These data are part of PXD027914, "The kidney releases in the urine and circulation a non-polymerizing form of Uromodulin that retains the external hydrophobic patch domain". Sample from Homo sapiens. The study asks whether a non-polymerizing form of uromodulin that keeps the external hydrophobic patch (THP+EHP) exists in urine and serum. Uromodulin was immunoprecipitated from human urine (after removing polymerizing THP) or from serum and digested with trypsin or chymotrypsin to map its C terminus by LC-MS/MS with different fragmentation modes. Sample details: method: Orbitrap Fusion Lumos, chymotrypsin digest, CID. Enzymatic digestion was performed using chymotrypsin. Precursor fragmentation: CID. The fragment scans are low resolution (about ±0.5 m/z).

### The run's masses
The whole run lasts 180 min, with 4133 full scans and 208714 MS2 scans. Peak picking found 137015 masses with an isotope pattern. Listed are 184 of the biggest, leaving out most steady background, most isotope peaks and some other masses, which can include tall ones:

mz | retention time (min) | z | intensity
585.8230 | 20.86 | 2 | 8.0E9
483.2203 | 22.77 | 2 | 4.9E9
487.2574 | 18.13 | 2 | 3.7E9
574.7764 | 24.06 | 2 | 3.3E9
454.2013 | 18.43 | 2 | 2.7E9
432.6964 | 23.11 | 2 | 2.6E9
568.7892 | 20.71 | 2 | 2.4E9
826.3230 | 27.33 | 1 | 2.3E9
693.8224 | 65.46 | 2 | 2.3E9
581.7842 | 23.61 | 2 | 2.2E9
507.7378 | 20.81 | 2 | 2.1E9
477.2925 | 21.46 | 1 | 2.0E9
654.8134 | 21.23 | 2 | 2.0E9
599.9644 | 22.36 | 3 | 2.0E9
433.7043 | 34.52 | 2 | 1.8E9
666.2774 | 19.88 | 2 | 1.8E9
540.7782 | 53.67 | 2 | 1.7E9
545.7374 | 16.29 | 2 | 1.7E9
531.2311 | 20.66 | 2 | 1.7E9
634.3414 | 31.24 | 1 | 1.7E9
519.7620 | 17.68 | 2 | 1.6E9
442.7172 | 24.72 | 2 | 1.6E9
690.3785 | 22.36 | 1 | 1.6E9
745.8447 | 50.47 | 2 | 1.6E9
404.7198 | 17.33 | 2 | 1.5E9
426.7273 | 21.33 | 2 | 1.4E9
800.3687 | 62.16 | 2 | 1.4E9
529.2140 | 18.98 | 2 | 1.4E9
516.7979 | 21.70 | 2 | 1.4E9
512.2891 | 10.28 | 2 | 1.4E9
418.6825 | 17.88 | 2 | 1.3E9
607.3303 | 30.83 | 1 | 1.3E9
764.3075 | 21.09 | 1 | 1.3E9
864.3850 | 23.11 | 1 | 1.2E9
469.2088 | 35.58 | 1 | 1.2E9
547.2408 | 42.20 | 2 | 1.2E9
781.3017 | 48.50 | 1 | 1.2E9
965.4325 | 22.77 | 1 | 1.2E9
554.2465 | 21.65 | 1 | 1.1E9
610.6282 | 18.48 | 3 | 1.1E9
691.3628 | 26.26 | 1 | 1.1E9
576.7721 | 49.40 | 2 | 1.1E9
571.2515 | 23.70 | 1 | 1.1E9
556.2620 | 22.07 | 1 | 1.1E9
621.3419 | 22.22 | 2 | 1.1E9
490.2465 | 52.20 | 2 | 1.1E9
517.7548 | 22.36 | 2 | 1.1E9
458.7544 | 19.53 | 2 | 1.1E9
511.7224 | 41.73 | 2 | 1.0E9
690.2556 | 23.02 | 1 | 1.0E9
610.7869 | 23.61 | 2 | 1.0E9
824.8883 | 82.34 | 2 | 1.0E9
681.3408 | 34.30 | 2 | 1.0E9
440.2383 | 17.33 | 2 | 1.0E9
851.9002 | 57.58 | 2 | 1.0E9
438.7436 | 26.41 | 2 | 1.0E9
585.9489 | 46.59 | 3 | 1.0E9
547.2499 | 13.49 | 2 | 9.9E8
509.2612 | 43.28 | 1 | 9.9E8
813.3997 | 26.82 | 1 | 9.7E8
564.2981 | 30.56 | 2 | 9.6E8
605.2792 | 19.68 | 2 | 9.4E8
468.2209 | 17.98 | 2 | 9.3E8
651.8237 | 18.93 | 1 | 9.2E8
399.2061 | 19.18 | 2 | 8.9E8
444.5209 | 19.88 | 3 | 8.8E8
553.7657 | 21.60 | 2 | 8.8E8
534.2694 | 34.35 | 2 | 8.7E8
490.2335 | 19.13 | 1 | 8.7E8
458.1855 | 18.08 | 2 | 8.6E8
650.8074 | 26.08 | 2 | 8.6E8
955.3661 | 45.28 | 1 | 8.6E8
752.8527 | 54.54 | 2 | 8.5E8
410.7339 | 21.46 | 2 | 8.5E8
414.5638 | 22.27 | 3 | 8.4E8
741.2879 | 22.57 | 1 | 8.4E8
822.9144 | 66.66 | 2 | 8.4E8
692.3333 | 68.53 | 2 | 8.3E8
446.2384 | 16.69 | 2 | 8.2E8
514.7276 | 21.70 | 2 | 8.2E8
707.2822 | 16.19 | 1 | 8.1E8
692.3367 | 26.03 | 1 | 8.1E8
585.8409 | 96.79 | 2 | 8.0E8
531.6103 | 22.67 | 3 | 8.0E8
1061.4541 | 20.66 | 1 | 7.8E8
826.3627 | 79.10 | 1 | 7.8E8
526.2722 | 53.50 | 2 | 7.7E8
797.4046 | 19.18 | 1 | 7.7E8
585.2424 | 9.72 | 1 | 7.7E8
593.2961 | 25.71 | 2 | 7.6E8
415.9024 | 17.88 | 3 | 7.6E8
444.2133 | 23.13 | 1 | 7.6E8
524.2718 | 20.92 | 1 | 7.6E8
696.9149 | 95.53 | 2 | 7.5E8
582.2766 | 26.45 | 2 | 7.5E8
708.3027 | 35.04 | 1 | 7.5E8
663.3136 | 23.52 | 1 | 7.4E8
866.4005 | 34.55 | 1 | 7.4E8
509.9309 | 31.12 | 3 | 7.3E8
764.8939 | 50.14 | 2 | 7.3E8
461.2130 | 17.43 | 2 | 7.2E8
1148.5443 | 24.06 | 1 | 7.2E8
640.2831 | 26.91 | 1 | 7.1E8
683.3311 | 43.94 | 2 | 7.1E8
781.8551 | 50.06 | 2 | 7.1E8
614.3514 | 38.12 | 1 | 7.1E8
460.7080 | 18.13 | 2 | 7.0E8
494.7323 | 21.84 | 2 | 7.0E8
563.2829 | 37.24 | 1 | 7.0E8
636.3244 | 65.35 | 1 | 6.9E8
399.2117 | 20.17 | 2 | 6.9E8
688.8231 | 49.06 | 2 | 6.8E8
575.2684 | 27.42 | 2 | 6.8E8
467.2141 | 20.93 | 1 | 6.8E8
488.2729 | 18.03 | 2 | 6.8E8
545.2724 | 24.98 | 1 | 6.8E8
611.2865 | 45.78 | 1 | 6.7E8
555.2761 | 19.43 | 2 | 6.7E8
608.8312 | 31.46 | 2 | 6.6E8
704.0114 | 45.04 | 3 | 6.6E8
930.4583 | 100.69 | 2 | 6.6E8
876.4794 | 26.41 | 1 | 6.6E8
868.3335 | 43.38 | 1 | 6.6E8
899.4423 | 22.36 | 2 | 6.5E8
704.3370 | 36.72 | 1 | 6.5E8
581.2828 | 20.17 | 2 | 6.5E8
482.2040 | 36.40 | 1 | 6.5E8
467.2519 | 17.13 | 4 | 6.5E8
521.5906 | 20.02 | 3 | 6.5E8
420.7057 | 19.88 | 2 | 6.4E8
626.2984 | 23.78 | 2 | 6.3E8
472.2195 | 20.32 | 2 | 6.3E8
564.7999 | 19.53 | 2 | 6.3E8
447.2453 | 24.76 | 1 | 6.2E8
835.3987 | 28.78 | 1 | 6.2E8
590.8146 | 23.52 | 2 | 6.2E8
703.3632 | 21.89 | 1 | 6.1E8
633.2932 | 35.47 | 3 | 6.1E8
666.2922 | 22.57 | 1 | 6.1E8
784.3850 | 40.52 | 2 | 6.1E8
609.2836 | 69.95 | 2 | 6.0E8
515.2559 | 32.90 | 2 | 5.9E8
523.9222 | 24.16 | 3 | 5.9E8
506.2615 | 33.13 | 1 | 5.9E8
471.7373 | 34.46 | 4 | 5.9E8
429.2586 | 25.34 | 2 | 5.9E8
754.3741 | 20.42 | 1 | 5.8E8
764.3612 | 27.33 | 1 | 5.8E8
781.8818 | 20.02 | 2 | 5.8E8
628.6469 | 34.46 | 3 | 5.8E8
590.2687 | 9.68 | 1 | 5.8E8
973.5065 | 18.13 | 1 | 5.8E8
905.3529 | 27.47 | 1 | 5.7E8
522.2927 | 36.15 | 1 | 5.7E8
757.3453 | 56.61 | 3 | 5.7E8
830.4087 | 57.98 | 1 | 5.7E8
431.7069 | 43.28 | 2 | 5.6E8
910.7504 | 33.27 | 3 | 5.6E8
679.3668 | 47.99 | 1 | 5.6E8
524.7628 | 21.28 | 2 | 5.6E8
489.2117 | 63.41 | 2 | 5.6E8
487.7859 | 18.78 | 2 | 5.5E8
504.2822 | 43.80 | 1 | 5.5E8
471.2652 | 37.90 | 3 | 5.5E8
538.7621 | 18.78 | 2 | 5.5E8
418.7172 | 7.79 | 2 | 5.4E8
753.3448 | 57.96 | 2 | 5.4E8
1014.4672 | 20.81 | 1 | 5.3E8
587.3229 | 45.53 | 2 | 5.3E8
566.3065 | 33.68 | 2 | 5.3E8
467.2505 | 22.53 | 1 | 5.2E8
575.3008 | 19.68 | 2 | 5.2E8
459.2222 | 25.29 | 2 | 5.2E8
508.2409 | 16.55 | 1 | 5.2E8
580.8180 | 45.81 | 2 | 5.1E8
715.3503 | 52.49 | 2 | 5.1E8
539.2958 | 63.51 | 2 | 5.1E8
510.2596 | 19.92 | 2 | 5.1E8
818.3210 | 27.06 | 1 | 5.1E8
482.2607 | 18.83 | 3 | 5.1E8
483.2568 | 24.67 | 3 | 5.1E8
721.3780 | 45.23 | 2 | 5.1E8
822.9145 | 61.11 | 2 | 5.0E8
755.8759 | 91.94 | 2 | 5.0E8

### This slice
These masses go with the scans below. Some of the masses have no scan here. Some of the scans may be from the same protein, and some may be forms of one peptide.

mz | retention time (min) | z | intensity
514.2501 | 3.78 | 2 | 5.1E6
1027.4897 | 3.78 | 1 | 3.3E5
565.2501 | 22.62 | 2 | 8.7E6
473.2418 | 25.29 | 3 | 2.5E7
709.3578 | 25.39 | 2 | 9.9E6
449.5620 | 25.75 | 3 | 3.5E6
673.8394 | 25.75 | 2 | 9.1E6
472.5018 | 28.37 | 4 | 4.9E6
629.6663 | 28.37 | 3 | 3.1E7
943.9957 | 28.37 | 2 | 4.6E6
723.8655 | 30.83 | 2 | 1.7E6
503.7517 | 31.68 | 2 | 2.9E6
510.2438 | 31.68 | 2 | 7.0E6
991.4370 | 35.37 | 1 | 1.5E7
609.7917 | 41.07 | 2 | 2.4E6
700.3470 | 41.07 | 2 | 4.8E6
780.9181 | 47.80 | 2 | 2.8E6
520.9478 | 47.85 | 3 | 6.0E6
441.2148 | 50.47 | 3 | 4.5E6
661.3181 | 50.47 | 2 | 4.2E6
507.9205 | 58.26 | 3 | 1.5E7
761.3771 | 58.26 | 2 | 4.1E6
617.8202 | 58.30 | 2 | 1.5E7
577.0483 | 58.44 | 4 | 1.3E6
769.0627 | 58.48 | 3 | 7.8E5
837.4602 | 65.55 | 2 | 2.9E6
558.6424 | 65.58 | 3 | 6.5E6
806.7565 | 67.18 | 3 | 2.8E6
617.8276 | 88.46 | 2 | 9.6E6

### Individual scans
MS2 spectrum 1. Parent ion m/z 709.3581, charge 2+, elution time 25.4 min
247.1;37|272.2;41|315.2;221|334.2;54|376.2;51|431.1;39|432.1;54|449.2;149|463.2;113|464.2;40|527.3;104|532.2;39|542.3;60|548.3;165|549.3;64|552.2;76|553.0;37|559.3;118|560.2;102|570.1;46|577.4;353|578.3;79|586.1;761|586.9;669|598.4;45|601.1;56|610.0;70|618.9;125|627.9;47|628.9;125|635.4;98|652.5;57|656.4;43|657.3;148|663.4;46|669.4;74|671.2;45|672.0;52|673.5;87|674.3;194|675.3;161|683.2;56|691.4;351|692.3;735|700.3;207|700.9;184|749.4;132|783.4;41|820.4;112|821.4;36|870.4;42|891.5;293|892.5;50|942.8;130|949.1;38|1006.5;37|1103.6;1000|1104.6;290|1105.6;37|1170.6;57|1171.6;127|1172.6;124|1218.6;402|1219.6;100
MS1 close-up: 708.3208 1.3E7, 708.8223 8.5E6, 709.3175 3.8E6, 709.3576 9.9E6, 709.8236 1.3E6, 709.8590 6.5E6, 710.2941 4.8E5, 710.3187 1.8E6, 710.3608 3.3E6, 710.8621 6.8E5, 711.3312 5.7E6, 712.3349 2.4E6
Proposed sequence: AKDPDAANSPIRY - secure
From: Cadherin-11 (CDH11, P55287)
Labelled peaks: b3+ = 315.2, b5+ = 527.3, y4+ = 548.3, y4+ iso1 = 549.3, y10++ = 552.2, b6+ = 598.4, b12++ = 618.9, y5+ = 635.4, b7-NH3+ = 652.5, b7+ = 669.4, prec-H2O++ = 700.3, y6+ = 749.4, b8+ = 783.4, y7+ = 820.4, y7+ iso1 = 821.4, b9+ = 870.4, y8+ = 891.5, y8+ iso1 = 892.5, y9+ = 1006.5, y10+ = 1103.6, y10+ iso1 = 1104.6, y11+ = 1218.6

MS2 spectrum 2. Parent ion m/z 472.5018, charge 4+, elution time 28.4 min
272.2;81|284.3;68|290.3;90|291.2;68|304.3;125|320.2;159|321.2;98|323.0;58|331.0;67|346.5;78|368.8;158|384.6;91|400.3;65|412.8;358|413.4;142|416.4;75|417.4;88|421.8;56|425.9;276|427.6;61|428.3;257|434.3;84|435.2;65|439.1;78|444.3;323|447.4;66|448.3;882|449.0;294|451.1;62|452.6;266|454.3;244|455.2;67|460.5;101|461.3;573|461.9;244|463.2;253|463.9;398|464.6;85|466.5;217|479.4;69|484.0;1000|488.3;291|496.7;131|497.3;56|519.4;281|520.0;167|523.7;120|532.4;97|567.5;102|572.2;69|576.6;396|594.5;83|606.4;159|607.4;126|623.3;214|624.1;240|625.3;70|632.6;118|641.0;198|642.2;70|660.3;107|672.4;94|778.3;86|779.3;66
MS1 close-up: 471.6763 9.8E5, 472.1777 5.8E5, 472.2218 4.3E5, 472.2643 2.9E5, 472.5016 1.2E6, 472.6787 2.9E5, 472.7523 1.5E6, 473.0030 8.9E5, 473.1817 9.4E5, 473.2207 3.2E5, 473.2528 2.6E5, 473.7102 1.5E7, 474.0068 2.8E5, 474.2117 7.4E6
Proposed sequence: IHEVQENAAAGTVVGRVH - secure
From: Cadherin-11 (CDH11, P55287)
Labelled peaks: y5++ = 284.3, b5++ = 304.3, b6++ = 368.8, y8++ = 412.8, b7++ = 425.9, y9++ = 448.3, b8++ or b4-H2O+ = 461.3, b4+ = 479.4, y10++ = 484.0, b9++ = 496.7, y11++ = 519.4, b10++ = 532.4, y5+ or y12-H2O++ = 567.5, y12++ = 576.6, y13++ = 641.0

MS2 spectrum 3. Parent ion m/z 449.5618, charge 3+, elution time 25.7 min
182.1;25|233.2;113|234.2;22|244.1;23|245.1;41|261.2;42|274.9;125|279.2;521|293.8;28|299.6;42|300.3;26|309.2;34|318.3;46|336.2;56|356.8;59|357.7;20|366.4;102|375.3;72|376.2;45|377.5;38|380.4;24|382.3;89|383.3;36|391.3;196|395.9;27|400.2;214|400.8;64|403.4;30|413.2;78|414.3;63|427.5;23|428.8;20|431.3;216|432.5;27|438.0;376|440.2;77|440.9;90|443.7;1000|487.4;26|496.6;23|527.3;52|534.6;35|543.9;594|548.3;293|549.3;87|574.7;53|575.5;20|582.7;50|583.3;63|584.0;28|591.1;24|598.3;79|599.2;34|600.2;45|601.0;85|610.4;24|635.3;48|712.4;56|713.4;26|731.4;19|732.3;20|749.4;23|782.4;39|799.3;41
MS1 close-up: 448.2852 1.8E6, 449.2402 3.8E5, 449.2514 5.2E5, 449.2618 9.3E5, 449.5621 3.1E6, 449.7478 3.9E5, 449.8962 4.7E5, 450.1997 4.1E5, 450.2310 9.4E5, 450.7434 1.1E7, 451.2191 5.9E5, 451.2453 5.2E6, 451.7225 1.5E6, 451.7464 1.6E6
Compared with scan 1, the neutral mass is about 71.04 Da lighter. Shared peaks include scan 1's y4+, y5+ and y6+. Moved by the same mass: that scan's b3+ to 244.1 (b2+ here), b6+ to 527.3 (b5+ here), b7+ to 598.3 (b6+ here), b8+ to 712.4 (b7+ here), b9+ to 799.3 (b8+ here).
Proposed sequence: KDPDAANSPIRY - secure
From: Cadherin-11 (CDH11, P55287)
Labelled peaks: y1+ = 182.1, b2+ = 244.1, y4++ = 274.9, y6-H2O++ = 366.4, b8-H2O++ = 391.3, b8++ = 400.2, prec-H2O+++ = 443.7, b5+ = 527.3, y4+ = 548.3, y4+ iso1 = 549.3, b6+ = 598.3, b6+ iso1 = 599.2, y11-H2O++ = 601.0, y5+ = 635.3, b7+ = 712.4, b7+ iso1 = 713.4, y6+ = 749.4, b8+ = 799.3

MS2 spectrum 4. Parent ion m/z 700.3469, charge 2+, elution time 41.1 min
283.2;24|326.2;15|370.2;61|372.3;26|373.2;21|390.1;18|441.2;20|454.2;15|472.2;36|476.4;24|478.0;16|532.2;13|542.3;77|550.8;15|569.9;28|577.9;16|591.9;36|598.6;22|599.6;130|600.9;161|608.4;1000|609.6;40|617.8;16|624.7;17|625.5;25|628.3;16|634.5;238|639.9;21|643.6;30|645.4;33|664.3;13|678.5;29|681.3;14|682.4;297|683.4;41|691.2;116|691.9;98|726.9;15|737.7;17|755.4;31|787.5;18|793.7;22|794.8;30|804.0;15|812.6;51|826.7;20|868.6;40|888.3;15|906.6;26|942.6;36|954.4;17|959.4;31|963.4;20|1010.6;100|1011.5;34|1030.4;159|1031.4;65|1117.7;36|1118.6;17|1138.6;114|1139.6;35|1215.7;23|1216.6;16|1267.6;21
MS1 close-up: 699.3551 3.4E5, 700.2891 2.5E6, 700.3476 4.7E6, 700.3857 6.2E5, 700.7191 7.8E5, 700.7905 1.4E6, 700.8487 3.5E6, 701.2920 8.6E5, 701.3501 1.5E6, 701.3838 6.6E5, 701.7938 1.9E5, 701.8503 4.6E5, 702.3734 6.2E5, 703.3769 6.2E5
Proposed sequence: LAPSYIHEVQEN - secure
From: Cadherin-11 (CDH11, P55287)
Labelled peaks: y3-H2O+ = 372.3, y4-NH3+ = 472.2, y10-H2O++ = 599.6, y10++ = 608.4, b11++ = 634.5, b6+ = 645.4, prec-H2O++ = 691.2, y6+ = 755.4, y7+ = 868.6, b9+ = 1010.6, b9+ iso1 = 1011.5, b10+ = 1138.6, b10+ iso1 = 1139.6, y10+ = 1215.7, y10+ iso1 = 1216.6, b11+ = 1267.6

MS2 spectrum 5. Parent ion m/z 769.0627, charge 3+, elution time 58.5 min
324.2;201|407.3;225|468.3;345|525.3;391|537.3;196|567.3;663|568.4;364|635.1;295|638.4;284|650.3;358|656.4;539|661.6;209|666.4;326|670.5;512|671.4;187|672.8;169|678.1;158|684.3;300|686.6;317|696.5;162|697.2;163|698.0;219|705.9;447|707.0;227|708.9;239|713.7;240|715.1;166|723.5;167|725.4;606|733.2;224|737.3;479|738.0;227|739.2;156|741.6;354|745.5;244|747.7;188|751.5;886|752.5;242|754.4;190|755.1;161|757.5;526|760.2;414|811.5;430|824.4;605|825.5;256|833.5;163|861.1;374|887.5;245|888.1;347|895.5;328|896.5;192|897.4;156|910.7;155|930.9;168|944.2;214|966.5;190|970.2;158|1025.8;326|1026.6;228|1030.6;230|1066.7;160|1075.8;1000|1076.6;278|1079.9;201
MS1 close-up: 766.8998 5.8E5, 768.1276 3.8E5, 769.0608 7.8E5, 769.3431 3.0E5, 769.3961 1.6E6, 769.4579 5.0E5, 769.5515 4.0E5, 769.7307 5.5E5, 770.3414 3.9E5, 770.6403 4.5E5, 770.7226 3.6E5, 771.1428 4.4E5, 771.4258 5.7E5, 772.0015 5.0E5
Against scan 2, this peptide measures about 418.19 Da heavier. Shifted by that mass, divided by the ion's charge: scan 2's b7++ to 635.1 (b11++ here), b9++ to 705.9 (b13++ here), b10++ to 741.6 (b14++ here).
Proposed sequence: APSYIHEVQENAAAGTVVGRVH - secure
From: Cadherin-11 (CDH11, P55287)
Labelled peaks: y4+ = 468.3, y5+ = 567.3, b11++ = 635.1, y6+ = 666.4, b12++ = 670.5, b13++ = 705.9, b14++ = 741.6, y15-H2O++ or y21+++ = 745.5, y15++ = 754.4, y8+ = 824.4, y8+ iso1 = 825.5, y17++ = 887.5, y9+ = 895.5, y9+ iso1 = 896.5, y18++ = 944.2, y10+ = 966.5, y19++ = 1025.8, b21-H2O++ = 1066.7, b21++ = 1075.8

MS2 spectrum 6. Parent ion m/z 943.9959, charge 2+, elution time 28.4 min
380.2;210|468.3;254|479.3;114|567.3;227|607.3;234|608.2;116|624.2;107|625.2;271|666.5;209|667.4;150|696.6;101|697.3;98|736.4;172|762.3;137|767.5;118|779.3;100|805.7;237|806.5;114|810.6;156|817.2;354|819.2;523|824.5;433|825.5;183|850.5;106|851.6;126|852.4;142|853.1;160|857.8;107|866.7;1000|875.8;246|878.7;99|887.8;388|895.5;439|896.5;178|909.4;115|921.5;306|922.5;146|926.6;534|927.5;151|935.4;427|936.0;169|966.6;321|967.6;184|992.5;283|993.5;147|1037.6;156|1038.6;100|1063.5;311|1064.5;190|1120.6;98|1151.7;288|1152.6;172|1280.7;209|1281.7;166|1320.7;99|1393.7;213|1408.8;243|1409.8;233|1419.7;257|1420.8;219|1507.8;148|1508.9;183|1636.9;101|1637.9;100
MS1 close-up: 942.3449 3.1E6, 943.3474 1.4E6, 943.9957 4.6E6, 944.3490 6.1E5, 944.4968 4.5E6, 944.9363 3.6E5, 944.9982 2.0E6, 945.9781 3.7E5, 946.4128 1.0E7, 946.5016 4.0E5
Relative to scan 5, the neutral mass is about 418.19 Da lighter. Recurring here: that scan's y4+, y5+, y6+, y8+, y9+, y10+ and y17++. Shifted by that mass, divided by the ion's charge: that scan's b21++ to 866.7 (b17++ here).
Proposed sequence: IHEVQENAAAGTVVGRVH - secure
From: Cadherin-11 (CDH11, P55287)
Labelled peaks: b3+ = 380.2, y4+ = 468.3, b4+ = 479.3, y5+ = 567.3, b5+ = 607.3, b5+ iso1 = 608.2, y6+ = 666.5, b6+ = 736.4, y7+ = 767.5, y8-H2O+ = 806.5, b16++ = 817.2, y16++ = 819.2, y8+ = 824.5, y8+ iso1 = 825.5, b7+ = 850.5, b17++ = 866.7, y17++ = 887.8, y9+ = 895.5, y9+ iso1 = 896.5, b8+ = 921.5, b8+ iso1 = 922.5, prec-H2O++ = 935.4, y10+ = 966.6, y10+ iso1 = 967.6, b9+ = 992.5, b9+ iso1 = 993.5, y11+ = 1037.6, y11+ iso1 = 1038.6, b10+ = 1063.5, b10+ iso1 = 1064.5, b11+ = 1120.6, y12+ = 1151.7, y12+ iso1 = 1152.6, y13+ = 1280.7, y13+ iso1 = 1281.7, b13+ = 1320.7, y14+ = 1408.8, y14+ iso1 = 1409.8, b14+ = 1419.7, b14+ iso1 = 1420.8, y15+ = 1507.8, y16+ = 1636.9, y16+ iso1 = 1637.9

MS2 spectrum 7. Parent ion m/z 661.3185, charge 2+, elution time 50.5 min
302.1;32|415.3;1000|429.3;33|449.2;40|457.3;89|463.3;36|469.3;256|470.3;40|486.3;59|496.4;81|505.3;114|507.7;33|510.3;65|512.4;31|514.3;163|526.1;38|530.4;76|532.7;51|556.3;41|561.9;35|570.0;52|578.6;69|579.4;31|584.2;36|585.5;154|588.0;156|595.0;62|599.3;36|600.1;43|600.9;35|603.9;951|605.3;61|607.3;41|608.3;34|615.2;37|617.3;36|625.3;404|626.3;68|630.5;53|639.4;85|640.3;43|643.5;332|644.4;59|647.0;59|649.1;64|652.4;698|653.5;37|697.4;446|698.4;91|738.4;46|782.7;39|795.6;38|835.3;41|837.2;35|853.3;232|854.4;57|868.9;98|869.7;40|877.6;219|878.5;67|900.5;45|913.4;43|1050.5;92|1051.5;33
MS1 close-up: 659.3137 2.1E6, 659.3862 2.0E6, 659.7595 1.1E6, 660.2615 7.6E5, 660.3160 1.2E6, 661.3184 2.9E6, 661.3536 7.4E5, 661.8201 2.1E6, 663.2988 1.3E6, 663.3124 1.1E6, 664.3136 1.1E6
Proposed sequence: DRHTDLDRFF - secure
From: Cadherin-11 (CDH11, P55287)
Labelled peaks: y7++ = 457.3, y3+ = 469.3, y3+ iso1 = 470.3, b8-H2O++ = 496.4, b8++ = 505.3, b4+ = 510.3, y9++ = 603.9, b5-H2O+ = 607.3, b5+ = 625.3, b5+ iso1 = 626.3, prec-H2O++ = 652.4, y5+ = 697.4, y5+ iso1 = 698.4, b6+ = 738.4, b7+ = 853.3, b7+ iso1 = 854.4, y7+ = 913.4, y8+ = 1050.5, y8+ iso1 = 1051.5

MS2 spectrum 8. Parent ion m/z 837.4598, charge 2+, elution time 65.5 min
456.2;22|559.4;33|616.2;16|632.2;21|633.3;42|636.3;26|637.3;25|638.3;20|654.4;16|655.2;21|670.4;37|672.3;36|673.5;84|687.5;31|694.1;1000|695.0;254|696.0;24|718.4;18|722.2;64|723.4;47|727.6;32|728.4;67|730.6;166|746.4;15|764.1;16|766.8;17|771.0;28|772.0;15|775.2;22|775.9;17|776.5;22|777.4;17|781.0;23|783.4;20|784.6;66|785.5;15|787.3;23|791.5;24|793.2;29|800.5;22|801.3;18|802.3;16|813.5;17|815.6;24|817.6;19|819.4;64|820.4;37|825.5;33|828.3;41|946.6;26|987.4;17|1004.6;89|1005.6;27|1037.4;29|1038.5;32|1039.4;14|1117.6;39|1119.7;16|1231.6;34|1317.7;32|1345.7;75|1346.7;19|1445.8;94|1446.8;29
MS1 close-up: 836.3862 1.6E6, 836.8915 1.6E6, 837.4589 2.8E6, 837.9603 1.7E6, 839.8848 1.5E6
Proposed sequence: TINPEDGFIKTTKPL - secure
From: Cadherin-11 (CDH11, P55287)
Labelled peaks: y5+ = 559.4, b6+ = 670.4, y12++ = 673.5, y6+ = 687.5, y13++ = 730.6, y7+ = 800.5, y9+ = 1004.6, y9+ iso1 = 1005.6, y11-NH3+ = 1231.6, b12+ = 1317.7, y12+ = 1345.7, y12+ iso1 = 1346.7, b13+ = 1445.8, b13+ iso1 = 1446.8

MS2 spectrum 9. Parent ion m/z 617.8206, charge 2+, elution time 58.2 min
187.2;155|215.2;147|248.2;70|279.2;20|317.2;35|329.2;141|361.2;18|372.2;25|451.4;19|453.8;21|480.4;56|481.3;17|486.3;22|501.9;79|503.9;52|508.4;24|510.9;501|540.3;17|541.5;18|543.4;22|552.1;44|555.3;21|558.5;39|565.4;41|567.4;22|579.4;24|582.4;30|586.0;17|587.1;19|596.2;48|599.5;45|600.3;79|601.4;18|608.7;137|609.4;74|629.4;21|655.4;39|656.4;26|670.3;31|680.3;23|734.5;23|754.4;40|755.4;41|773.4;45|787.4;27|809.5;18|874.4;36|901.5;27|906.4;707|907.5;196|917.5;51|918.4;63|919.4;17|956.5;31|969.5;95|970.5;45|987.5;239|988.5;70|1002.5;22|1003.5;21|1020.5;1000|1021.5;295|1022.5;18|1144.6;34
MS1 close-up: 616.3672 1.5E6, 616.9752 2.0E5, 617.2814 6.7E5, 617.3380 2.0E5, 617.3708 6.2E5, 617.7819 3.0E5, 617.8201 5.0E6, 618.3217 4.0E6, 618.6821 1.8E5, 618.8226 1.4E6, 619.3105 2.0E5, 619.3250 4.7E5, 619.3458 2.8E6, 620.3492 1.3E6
Compared with scan 8, the neutral mass is about 439.28 Da lighter. Recurring here: that scan's b6+. Shifted by that mass, divided by the ion's charge: that scan's y6+ to 248.2 (y2+ here), y7+ to 361.2 (y3+ here), y9+ to 565.4 (y5+ here), y12+ to 906.4 (y8+ here), y12++ to 453.8 (y8++ here).
Proposed sequence: TINPEDGFIKT - secure
From: Cadherin-11 (CDH11, P55287)
Labelled peaks: a2+ = 187.2, b2+ = 215.2, y2+ = 248.2, b3+ = 329.2, y3+ = 361.2, y8++ = 453.8, y4+ = 508.4, y9++ = 510.9, b5+ = 555.3, y5+ = 565.4, y10++ = 567.4, prec-H2O++ = 608.7, b6+ = 670.3, y6+ = 680.3, b8+ = 874.4, y8+ = 906.4, y8+ iso1 = 907.5, b9-H2O+ = 969.5, b9+ = 987.5, b9+ iso1 = 988.5, y9-H2O+ = 1002.5, y9+ = 1020.5, y9+ iso1 = 1021.5

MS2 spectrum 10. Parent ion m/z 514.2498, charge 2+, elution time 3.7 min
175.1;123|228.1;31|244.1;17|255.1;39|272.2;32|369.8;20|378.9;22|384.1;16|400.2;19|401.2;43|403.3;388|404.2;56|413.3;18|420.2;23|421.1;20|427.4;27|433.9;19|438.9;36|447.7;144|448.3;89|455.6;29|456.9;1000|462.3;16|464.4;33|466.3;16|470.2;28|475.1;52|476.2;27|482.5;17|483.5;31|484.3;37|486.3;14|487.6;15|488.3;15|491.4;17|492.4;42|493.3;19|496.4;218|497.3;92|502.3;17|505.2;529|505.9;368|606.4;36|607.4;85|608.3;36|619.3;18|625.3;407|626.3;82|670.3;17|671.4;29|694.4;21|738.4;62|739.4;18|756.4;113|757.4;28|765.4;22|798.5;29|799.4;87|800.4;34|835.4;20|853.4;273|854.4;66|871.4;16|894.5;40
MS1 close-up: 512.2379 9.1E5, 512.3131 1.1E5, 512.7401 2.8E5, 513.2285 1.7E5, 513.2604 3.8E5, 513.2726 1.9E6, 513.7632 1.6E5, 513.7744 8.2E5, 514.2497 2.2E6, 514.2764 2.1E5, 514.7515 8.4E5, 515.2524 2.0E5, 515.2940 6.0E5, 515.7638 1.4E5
Compared with scan 7, this peptide measures about 294.14 Da lighter. The peaks in common include scan 7's b5+ and b7+. Moved by the same mass, divided by the ion's charge: scan 7's y3+ to 175.1 (y1+ here), y5+ to 403.3 (y3+ here), y8+ to 756.4 (y6+ here), y9++ to 456.9 (y7++ here).
Proposed sequence: DRHTDLDR - secure
From: Cadherin-11 (CDH11, P55287) (or a close relative)
Labelled peaks: y1+ = 175.1, b2-NH3+ = 255.1, y6++ = 378.9, y3+ = 403.3, y3+ iso1 = 404.2, y7-H2O++ = 447.7, y7++ = 456.9, prec-H2O++ = 505.2, b5-H2O+ = 607.4, b5+ = 625.3, b5+ iso1 = 626.3, y6+ = 756.4, y6+ iso1 = 757.4, b7-H2O+ = 835.4, b7+ = 853.4, b7+ iso1 = 854.4, y7-H2O+ = 894.5

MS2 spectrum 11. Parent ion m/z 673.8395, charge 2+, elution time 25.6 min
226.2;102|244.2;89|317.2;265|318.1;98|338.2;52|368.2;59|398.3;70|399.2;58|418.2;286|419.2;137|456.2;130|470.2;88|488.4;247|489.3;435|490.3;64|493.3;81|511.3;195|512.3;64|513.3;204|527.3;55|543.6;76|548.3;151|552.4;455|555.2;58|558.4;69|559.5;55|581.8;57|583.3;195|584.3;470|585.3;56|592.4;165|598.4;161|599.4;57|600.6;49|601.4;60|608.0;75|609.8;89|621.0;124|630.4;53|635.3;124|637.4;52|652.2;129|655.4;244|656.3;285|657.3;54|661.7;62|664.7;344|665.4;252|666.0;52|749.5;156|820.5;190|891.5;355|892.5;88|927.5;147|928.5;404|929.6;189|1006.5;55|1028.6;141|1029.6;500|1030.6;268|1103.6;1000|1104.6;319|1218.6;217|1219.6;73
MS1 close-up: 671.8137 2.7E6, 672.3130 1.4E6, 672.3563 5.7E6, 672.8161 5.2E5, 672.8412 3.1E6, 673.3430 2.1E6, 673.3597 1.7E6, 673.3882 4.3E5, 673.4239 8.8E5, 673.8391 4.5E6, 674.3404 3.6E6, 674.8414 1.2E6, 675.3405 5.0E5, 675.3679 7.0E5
Same neutral mass as scan 3, in a different charge state and at about the same time. Recurring here: scan 3's b2+, b5+, b6+, y4+, y5+ and y6+.
Proposed sequence: KDPDAANSPIRY - secure
From: Cadherin-11 (CDH11, P55287)
Labelled peaks: b2-H2O+ = 226.2, b2+ = 244.2, y2+ = 338.2, b4+ = 456.2, b5+ = 527.3, y4+ = 548.3, y10++ = 552.4, b11++ = 583.3, b6+ = 598.4, b6+ iso1 = 599.4, y11++ = 609.8, y5+ = 635.3, prec-H2O++ = 664.7, y6+ = 749.5, y7+ = 820.5, y8+ = 891.5, y8+ iso1 = 892.5, y9+ = 1006.5, y10+ = 1103.6, y10+ iso1 = 1104.6, y11+ = 1218.6, y11+ iso1 = 1219.6

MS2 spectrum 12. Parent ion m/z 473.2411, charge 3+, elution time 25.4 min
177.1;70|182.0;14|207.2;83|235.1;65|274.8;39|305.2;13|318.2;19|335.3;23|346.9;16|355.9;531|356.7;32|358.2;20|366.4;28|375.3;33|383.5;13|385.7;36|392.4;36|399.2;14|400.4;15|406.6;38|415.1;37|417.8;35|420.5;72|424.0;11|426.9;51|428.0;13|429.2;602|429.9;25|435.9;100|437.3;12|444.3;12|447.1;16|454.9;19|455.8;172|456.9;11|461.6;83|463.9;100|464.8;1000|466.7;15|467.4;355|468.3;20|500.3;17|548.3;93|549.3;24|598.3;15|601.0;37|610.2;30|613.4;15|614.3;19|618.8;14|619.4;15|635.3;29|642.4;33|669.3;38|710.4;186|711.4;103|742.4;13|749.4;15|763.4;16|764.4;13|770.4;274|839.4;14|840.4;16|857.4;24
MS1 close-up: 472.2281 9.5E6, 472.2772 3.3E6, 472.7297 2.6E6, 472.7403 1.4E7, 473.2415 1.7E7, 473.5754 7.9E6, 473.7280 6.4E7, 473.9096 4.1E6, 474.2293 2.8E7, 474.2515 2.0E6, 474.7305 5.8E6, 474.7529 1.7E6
Same neutral mass as scan 1, in a different charge state and at about the same time. Recurring here: that scan's b7+, y4+ and y5+.
Proposed sequence: AKDPDAANSPIRY - secure
From: Cadherin-11 (CDH11, P55287)
Labelled peaks: y4++ = 274.8, b7++ = 335.3, y6++ = 375.3, b8++ = 392.4, b9++ = 435.9, prec-H2O+++ = 467.4, y4+ = 548.3, y4+ iso1 = 549.3, y5+ = 635.3, b7+ = 669.3

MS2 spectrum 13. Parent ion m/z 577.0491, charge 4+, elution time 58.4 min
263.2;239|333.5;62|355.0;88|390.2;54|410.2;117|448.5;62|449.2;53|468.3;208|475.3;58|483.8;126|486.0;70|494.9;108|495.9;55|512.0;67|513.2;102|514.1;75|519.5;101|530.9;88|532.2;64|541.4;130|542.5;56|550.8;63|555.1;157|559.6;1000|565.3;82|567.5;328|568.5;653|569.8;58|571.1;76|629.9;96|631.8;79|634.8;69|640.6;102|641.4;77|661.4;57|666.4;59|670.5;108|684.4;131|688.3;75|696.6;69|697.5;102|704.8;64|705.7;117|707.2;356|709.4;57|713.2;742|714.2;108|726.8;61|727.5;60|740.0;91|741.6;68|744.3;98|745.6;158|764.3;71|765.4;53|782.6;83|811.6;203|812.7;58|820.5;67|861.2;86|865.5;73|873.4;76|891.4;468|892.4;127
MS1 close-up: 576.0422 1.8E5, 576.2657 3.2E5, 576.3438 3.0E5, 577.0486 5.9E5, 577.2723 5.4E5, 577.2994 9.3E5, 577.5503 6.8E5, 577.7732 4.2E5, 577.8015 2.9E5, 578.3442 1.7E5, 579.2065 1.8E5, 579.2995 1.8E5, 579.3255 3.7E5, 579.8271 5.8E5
Same neutral mass as scan 5, at another charge and at about the same time. The peaks in common include scan 5's b11++, b12++, b13++, b14++, y4+, y5+ and y6+.
Proposed sequence: APSYIHEVQENAAAGTVVGRVH - secure
From: Cadherin-11 (CDH11, P55287)
Labelled peaks: y4+ = 468.3, y10++ = 483.8, b9++ = 513.2, y11++ = 519.5, y5+ = 567.5, y18+++ = 629.9, b11++ = 634.8, y6+ = 666.4, b12++ = 670.5, y19+++ or b20+++ = 684.4, b13++ = 705.7, y20+++ = 713.2, b14++ = 741.6, y21+++ or y15-H2O++ = 745.6, b16-H2O++ = 811.6, b16++ = 820.5

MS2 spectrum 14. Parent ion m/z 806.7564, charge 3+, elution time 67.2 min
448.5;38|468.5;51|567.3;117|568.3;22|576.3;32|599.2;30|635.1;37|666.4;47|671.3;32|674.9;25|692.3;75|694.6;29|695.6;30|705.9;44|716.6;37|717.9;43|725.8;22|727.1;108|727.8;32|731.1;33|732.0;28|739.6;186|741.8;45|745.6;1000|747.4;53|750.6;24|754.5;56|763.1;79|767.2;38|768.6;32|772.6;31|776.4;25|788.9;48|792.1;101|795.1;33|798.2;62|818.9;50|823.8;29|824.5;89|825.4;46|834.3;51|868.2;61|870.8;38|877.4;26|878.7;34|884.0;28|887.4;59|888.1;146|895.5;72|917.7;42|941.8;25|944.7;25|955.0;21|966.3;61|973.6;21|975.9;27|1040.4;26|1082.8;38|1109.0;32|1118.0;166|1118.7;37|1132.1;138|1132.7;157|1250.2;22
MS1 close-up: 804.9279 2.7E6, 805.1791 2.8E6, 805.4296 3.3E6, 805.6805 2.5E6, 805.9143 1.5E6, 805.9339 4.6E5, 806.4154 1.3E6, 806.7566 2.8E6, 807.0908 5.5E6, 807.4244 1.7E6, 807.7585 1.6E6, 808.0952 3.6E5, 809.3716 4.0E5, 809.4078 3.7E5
Compared with scan 13, this peptide measures about 113.08 Da heavier. The peaks in common include scan 13's y5+ and y6+. Moved by the same mass, divided by the ion's charge: that scan's b12++ to 727.1 (b13++ here), y11++ to 576.3 (y12++ here).
Proposed sequence: LAPSYIHEVQENAAAGTVVGRVH - secure
From: Cadherin-11 (CDH11, P55287)
Labelled peaks: y5+ = 567.3, y5+ iso1 = 568.3, y12++ = 576.3, y6+ = 666.4, b13++ = 727.1, y21+++ = 745.6, y16++ = 818.9, y8+ = 824.5, y8+ iso1 = 825.4, y17++ = 887.4, y9+ = 895.5, y21++ = 1118.0, b22++ = 1132.1

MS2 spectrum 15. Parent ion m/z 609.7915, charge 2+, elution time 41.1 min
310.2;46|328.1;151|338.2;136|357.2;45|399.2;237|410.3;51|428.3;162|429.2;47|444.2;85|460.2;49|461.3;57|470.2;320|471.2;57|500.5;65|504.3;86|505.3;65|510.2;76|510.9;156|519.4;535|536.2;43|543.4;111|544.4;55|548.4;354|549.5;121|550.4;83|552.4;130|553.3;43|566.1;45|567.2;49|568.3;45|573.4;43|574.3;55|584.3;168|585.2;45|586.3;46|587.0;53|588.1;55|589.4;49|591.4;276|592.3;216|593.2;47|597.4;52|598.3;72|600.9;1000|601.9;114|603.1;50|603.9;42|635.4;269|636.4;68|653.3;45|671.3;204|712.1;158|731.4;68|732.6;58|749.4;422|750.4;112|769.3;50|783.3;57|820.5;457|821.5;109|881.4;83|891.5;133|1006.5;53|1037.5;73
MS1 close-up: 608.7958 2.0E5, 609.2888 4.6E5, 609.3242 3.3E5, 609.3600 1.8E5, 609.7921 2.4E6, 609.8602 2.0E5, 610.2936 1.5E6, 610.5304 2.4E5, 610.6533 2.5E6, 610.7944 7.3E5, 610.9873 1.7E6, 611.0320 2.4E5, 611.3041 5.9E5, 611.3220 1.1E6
Against scan 3, the neutral mass is about 128.10 Da lighter. Recurring here: that scan's y4+, y5+ and y6+. Moved by the same mass: that scan's b5+ to 399.2 (b4+ here), b6+ to 470.2 (b5+ here), b7+ to 584.3 (b6+ here), b8+ to 671.3 (b7+ here).
Proposed sequence: DPDAANSPIRY - secure
From: Cadherin-11 (CDH11, P55287)
Labelled peaks: b3-H2O+ = 310.2, b3+ = 328.1, y2+ = 338.2, b4+ = 399.2, b5+ = 470.2, b5+ iso1 = 471.2, b10++ = 519.4, y10-H2O++ = 543.4, y4+ = 548.4, y4+ iso1 = 549.5, y10++ = 552.4, b6-NH3+ = 567.2, b6+ = 584.3, b6+ iso1 = 585.2, prec-H2O++ = 600.9, y5+ = 635.4, y5+ iso1 = 636.4, b7-H2O+ = 653.3, b7+ = 671.3, y6-H2O+ = 731.4, y6+ = 749.4, y7+ = 820.5, y7+ iso1 = 821.5, b9+ = 881.4, y8+ = 891.5, y9+ = 1006.5, b10+ = 1037.5

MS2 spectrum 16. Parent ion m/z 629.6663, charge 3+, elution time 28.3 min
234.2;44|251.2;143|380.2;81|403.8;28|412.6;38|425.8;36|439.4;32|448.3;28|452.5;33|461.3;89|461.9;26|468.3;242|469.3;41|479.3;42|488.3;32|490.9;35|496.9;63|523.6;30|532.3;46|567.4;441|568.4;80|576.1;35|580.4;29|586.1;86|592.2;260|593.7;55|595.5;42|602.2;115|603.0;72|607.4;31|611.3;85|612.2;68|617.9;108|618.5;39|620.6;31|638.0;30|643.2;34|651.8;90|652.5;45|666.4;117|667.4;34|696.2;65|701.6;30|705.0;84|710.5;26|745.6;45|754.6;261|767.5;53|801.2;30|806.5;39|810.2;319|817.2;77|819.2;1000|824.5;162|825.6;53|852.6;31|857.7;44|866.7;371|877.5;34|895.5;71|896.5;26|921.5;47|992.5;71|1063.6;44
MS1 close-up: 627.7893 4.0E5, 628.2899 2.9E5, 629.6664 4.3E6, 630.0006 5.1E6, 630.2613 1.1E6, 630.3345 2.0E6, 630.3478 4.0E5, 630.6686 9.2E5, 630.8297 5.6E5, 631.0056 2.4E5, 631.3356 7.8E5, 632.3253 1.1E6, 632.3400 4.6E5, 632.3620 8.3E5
The same neutral mass as scan 6, at another charge and at about the same time. The peaks in common include scan 6's b17++, y4+, y5+, y6+, y7+, y8+, y9+ and y16++.
Proposed sequence: IHEVQENAAAGTVVGRVH - secure
From: Cadherin-11 (CDH11, P55287)
Labelled peaks: b2+ = 251.2, b3+ = 380.2, y9++ = 448.3, b4-H2O+ or b8++ = 461.3, y4+ = 468.3, y4+ iso1 = 469.3, b4+ = 479.3, b10++ = 532.3, y5+ = 567.4, y5+ iso1 = 568.4, y17+++ = 592.2, b12-H2O++ = 602.2, b5+ = 607.4, b12++ = 611.3, b13-H2O++ = 651.8, y6+ = 666.4, y6+ iso1 = 667.4, y14++ = 705.0, b14++ = 710.5, y15++ = 754.6, y7+ = 767.5, y8-H2O+ = 806.5, y16-H2O++ = 810.2, y16++ = 819.2, y8+ = 824.5, y8+ iso1 = 825.6, b17++ = 866.7, y9-H2O+ = 877.5, y9+ = 895.5, y9+ iso1 = 896.5, b8+ = 921.5, b9+ = 992.5, b10+ = 1063.6

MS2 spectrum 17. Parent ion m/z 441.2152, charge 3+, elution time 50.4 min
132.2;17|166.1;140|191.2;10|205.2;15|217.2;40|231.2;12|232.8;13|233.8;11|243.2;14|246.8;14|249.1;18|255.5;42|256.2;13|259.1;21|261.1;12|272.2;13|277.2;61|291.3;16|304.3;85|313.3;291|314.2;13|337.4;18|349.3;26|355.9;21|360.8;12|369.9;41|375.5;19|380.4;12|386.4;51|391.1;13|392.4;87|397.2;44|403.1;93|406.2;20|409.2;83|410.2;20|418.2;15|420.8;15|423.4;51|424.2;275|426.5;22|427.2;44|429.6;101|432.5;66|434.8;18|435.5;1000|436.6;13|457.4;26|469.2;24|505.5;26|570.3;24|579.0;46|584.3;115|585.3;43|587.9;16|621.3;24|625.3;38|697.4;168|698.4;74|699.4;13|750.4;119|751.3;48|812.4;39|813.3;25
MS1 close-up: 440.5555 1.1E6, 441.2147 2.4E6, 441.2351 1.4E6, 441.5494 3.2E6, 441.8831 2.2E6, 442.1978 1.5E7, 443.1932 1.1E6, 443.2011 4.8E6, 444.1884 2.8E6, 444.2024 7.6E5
The same neutral mass as scan 7, at another charge and at about the same time. Shared peaks include scan 7's b5+, b8++, y3+, y5+ and y7++.
Proposed sequence: DRHTDLDRFF - secure
From: Cadherin-11 (CDH11, P55287)
Labelled peaks: y1+ = 166.1, b5-H2O++ = 304.3, b5++ or y2+ = 313.3, y5++ = 349.3, b6++ = 369.9, y9+++ = 403.1, b3+ = 409.2, b3+ iso1 = 410.2, b7++ = 427.2, prec-H2O+++ = 435.5, y7++ = 457.4, y3+ = 469.2, b8++ = 505.5, b9++ = 579.0, y4+ = 584.3, y4+ iso1 = 585.3, b5+ = 625.3, y5+ = 697.4, y5+ iso1 = 698.4, y6+ = 812.4, y6+ iso1 = 813.3

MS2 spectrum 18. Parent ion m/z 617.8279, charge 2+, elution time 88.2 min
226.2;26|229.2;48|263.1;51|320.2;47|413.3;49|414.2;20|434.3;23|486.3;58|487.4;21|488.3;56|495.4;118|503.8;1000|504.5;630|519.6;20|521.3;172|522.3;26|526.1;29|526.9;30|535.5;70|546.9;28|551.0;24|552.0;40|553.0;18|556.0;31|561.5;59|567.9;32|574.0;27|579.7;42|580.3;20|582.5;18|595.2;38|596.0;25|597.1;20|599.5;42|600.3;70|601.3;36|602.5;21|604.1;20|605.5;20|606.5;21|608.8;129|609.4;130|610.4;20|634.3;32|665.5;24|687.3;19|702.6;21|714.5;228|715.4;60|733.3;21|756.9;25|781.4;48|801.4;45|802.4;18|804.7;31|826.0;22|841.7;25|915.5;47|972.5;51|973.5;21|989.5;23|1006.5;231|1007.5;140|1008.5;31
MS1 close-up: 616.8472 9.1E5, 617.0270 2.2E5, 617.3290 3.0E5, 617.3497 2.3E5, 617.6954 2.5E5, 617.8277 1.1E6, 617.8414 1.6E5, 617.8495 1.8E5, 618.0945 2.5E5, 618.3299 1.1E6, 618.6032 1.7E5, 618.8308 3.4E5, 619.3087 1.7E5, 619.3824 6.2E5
Proposed sequence: IDPKFISNGPF - secure
From: Cadherin-11 (CDH11, P55287)
Labelled peaks: b2+ = 229.2, y2+ = 263.1, y3+ = 320.2, y4+ = 434.3, y9++ = 503.8, y5+ = 521.3, y5+ iso1 = 522.3, b5+ = 601.3, prec-H2O++ = 608.8, y6+ = 634.3, b6+ = 714.5, b6+ iso1 = 715.4, y7+ = 781.4, b7+ = 801.4, b7+ iso1 = 802.4, b8+ = 915.5, b9+ = 972.5, b9+ iso1 = 973.5, y9-NH3+ = 989.5, y9+ = 1006.5, y9+ iso1 = 1007.5

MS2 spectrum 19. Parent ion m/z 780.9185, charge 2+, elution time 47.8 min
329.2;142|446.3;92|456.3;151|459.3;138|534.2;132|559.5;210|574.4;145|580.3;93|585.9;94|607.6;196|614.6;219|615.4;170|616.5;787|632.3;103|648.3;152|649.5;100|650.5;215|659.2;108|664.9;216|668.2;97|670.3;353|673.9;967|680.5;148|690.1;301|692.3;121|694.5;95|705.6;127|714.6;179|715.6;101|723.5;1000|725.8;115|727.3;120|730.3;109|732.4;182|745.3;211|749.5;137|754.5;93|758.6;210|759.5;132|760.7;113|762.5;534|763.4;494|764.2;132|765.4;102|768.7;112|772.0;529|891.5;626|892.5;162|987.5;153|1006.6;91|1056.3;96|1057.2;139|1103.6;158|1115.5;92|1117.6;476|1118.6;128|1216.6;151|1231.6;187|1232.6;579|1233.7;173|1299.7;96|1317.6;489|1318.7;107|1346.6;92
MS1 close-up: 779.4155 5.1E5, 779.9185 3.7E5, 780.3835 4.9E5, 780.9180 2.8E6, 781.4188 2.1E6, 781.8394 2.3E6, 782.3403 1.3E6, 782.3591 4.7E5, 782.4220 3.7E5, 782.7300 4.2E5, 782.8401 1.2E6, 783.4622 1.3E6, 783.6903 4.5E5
Against scan 8, the neutral mass is about 113.08 Da lighter. Recurring here: scan 8's b6+ and b12+. Shifted by that mass, divided by the ion's charge: scan 8's y5+ to 446.3 (y4+ here), y6+ to 574.4 (y5+ here), y9+ to 891.5 (y8+ here), y12+ to 1232.6 (y11+ here), y13++ to 673.9 (y12++ here).
Proposed sequence: TINPEDGFIKTTKP - secure
From: Cadherin-11 (CDH11, P55287)
Labelled peaks: b3+ = 329.2, y4+ = 446.3, y5+ = 574.4, b6+ = 670.3, y12++ = 673.9, b13++ = 723.5, b7+ = 727.3, prec-H2O++ = 772.0, y8+ = 891.5, y8+ iso1 = 892.5, b9+ = 987.5, y9+ = 1006.6, b10+ = 1115.5, b11+ = 1216.6, y11+ = 1232.6, y11+ iso1 = 1233.7, b12-H2O+ = 1299.7, b12+ = 1317.6, b12+ iso1 = 1318.7, y12+ = 1346.6

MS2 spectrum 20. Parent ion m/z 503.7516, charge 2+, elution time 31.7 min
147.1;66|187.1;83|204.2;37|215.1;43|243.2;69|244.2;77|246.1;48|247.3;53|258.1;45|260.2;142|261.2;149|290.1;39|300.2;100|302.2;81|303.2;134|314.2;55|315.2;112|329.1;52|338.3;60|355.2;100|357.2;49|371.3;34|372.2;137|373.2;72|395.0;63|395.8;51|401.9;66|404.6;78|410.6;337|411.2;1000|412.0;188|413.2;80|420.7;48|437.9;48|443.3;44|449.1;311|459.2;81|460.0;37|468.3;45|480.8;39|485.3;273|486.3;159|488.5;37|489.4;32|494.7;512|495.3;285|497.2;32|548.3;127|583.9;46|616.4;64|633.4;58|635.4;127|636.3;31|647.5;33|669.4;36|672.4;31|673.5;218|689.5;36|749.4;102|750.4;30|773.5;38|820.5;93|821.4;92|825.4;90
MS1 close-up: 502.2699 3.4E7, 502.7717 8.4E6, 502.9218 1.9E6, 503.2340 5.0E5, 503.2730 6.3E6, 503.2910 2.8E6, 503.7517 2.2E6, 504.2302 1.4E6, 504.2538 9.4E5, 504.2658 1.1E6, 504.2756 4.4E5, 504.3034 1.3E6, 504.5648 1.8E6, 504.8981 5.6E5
Compared with scan 15, the neutral mass is about 212.08 Da lighter. The peaks in common include that scan's y2+, y4+, y5+, y6+ and y7+. Moved by the same mass: scan 15's b4+ to 187.1 (b2+ here), b5+ to 258.1 (b3+ here), b6+ to 372.2 (b4+ here), b7+ to 459.2 (b5+ here), b9+ to 669.4 (b7+ here).
Proposed sequence: DAANSPIRY - secure
From: Cadherin-11 (CDH11, P55287)
Labelled peaks: b2+ = 187.1, b3+ = 258.1, y2+ = 338.3, b4+ = 372.2, y7++ = 410.6, b8++ = 413.2, b5+ = 459.2, prec-H2O++ = 494.7, y4+ = 548.3, y5+ = 635.4, y5+ iso1 = 636.3, b7+ = 669.4, y6+ = 749.4, y6+ iso1 = 750.4, y7+ = 820.5, b8+ = 825.4

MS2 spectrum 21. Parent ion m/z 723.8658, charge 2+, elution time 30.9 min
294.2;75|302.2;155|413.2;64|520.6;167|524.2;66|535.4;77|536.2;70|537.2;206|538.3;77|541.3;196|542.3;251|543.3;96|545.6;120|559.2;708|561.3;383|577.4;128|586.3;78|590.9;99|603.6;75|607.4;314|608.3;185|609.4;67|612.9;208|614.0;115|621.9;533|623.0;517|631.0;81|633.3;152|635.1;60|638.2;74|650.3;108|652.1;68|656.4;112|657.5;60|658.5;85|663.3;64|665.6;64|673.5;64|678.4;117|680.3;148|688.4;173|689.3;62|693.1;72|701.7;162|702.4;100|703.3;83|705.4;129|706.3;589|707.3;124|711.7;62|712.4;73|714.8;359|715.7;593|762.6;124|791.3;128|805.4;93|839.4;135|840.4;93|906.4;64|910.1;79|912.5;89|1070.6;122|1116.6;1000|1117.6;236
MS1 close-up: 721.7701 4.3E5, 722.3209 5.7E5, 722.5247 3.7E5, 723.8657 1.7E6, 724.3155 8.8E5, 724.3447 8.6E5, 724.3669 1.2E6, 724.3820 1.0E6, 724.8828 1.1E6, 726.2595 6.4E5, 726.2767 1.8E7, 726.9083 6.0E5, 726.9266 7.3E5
Proposed sequence: TTKPLDREETAW - secure
From: Cadherin-11 (CDH11, P55287)
Labelled peaks: b5-NH3+ = 524.2, b5+ = 541.3, y9++ = 559.2, b11++ = 621.9, y5+ = 635.1, b6+ = 656.4, b6+ iso1 = 657.5, y11++ = 673.5, prec-H2O++ = 714.8, prec-NH3++ = 715.7, y6+ = 791.3, y7+ = 906.4, b9+ = 1070.6, y9+ = 1116.6, y9+ iso1 = 1117.6

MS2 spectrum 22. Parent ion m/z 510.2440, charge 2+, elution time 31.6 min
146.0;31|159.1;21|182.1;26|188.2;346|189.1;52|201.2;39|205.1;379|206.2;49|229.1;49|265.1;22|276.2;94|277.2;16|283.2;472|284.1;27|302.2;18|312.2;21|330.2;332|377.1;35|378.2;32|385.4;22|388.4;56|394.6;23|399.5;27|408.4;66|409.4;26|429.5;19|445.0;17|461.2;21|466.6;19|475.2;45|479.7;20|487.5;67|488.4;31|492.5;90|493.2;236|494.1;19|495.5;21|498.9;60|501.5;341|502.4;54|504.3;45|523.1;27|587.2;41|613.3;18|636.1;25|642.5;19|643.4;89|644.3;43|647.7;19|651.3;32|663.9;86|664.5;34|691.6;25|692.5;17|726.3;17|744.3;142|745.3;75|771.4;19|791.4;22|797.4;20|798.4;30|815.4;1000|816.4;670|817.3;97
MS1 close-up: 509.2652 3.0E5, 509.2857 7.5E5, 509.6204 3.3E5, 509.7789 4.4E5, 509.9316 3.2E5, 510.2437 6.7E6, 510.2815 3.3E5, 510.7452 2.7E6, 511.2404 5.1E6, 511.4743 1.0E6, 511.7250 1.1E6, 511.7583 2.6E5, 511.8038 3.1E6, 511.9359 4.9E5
Compared with scan 21, this peptide measures about 427.24 Da lighter. The peaks in common include scan 21's y6+. Shifted by that mass: that scan's b6+ to 229.1 (b2+ here), b9+ to 643.4 (b5+ here).
Proposed sequence: LDREETAW - secure
From: Cadherin-11 (CDH11, P55287)
Labelled peaks: imm. W = 159.1, y1-NH3+ = 188.2, a2+ = 201.2, y1+ = 205.1, b2+ = 229.1, y2+ = 276.2, y3+ = 377.1, prec-H2O++ = 501.5, b5+ = 643.4, b5+ iso1 = 644.3, b6+ = 744.3, b6+ iso1 = 745.3, y6+ = 791.4, b7-H2O+ = 797.4, b7-NH3+ = 798.4, b7+ = 815.4, b7+ iso1 = 816.4

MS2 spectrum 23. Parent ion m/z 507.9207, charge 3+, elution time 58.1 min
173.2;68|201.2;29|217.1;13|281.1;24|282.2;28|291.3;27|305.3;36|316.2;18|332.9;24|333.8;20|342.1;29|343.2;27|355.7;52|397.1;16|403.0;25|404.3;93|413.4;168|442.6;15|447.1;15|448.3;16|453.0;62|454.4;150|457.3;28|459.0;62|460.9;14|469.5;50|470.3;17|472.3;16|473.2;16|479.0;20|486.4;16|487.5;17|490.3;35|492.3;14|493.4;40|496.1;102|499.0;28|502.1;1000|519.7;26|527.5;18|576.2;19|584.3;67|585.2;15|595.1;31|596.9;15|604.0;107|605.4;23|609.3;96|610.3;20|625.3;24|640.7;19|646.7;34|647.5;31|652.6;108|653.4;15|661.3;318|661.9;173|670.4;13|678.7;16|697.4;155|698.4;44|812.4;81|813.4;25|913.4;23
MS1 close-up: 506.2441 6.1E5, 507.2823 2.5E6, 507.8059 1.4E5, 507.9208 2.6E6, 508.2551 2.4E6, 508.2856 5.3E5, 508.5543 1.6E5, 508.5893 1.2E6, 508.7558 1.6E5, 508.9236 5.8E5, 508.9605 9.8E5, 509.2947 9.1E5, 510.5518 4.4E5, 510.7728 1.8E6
Against scan 17, this peptide measures about 200.12 Da heavier. The peaks in common include that scan's y4+, y5+, y6+ and y7++. Shifted by that mass, divided by the ion's charge: scan 17's b3+ to 609.3 (b5+ here), b8++ to 605.4 (b10++ here).
Proposed sequence: SIDRHTDLDRFF - secure
From: Cadherin-11 (CDH11, P55287)
Labelled peaks: a2+ = 173.2, b2+ = 201.2, b5++ = 305.3, b6++ = 355.7, b7-H2O++ or b10+++ = 404.3, b7++ = 413.4, y7++ = 457.3, prec-H2O+++ = 502.1, y4+ = 584.3, y4+ iso1 = 585.2, y9++ = 604.0, b10++ = 605.4, b5+ = 609.3, b5+ iso1 = 610.3, y10-H2O++ = 652.6, y10++ = 661.3, y5+ = 697.4, y5+ iso1 = 698.4, y6+ = 812.4, y6+ iso1 = 813.4, y7+ = 913.4

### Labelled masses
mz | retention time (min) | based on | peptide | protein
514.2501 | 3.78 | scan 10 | DRHTDLDR | CDH11 (or a close relative)
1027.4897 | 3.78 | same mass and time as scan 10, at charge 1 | DRHTDLDR | CDH11 (or a close relative)
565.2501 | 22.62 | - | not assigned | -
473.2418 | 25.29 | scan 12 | AKDPDAANSPIRY | CDH11
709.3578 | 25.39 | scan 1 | AKDPDAANSPIRY | CDH11
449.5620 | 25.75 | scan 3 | KDPDAANSPIRY | CDH11
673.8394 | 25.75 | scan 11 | KDPDAANSPIRY | CDH11
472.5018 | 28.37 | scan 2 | IHEVQENAAAGTVVGRVH | CDH11
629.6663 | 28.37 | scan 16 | IHEVQENAAAGTVVGRVH | CDH11
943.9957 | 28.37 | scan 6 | IHEVQENAAAGTVVGRVH | CDH11
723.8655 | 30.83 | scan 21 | TTKPLDREETAW | CDH11
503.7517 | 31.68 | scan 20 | DAANSPIRY | CDH11
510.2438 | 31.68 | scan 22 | LDREETAW | CDH11
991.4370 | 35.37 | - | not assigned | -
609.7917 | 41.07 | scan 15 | DPDAANSPIRY | CDH11
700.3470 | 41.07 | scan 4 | LAPSYIHEVQEN | CDH11
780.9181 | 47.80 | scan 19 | TINPEDGFIKTTKP | CDH11
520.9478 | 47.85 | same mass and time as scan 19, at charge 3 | TINPEDGFIKTTKP | CDH11
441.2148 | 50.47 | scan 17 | DRHTDLDRFF | CDH11
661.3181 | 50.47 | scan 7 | DRHTDLDRFF | CDH11
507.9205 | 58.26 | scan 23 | SIDRHTDLDRFF | CDH11
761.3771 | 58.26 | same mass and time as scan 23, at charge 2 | SIDRHTDLDRFF | CDH11
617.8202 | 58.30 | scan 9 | TINPEDGFIKT | CDH11
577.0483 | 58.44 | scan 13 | APSYIHEVQENAAAGTVVGRVH | CDH11
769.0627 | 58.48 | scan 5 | APSYIHEVQENAAAGTVVGRVH | CDH11
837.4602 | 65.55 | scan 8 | TINPEDGFIKTTKPL | CDH11
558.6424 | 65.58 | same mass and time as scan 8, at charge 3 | TINPEDGFIKTTKPL | CDH11
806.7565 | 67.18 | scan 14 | LAPSYIHEVQENAAAGTVVGRVH | CDH11
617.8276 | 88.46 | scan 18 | IDPKFISNGPF | CDH11

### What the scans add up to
- Scans 1, 2, 3, 4, 5, 6, 7, 8, 9, 10, 11, 12, 13, 14, 15, 16, 17, 18, 19, 20, 21, 22 and 23: 17 peptides of Cadherin-11 (CDH11, P55287). These scans cover residues 354-364 and 384-453 of its 796 residues. 1 of the peptides could also come from a close relative.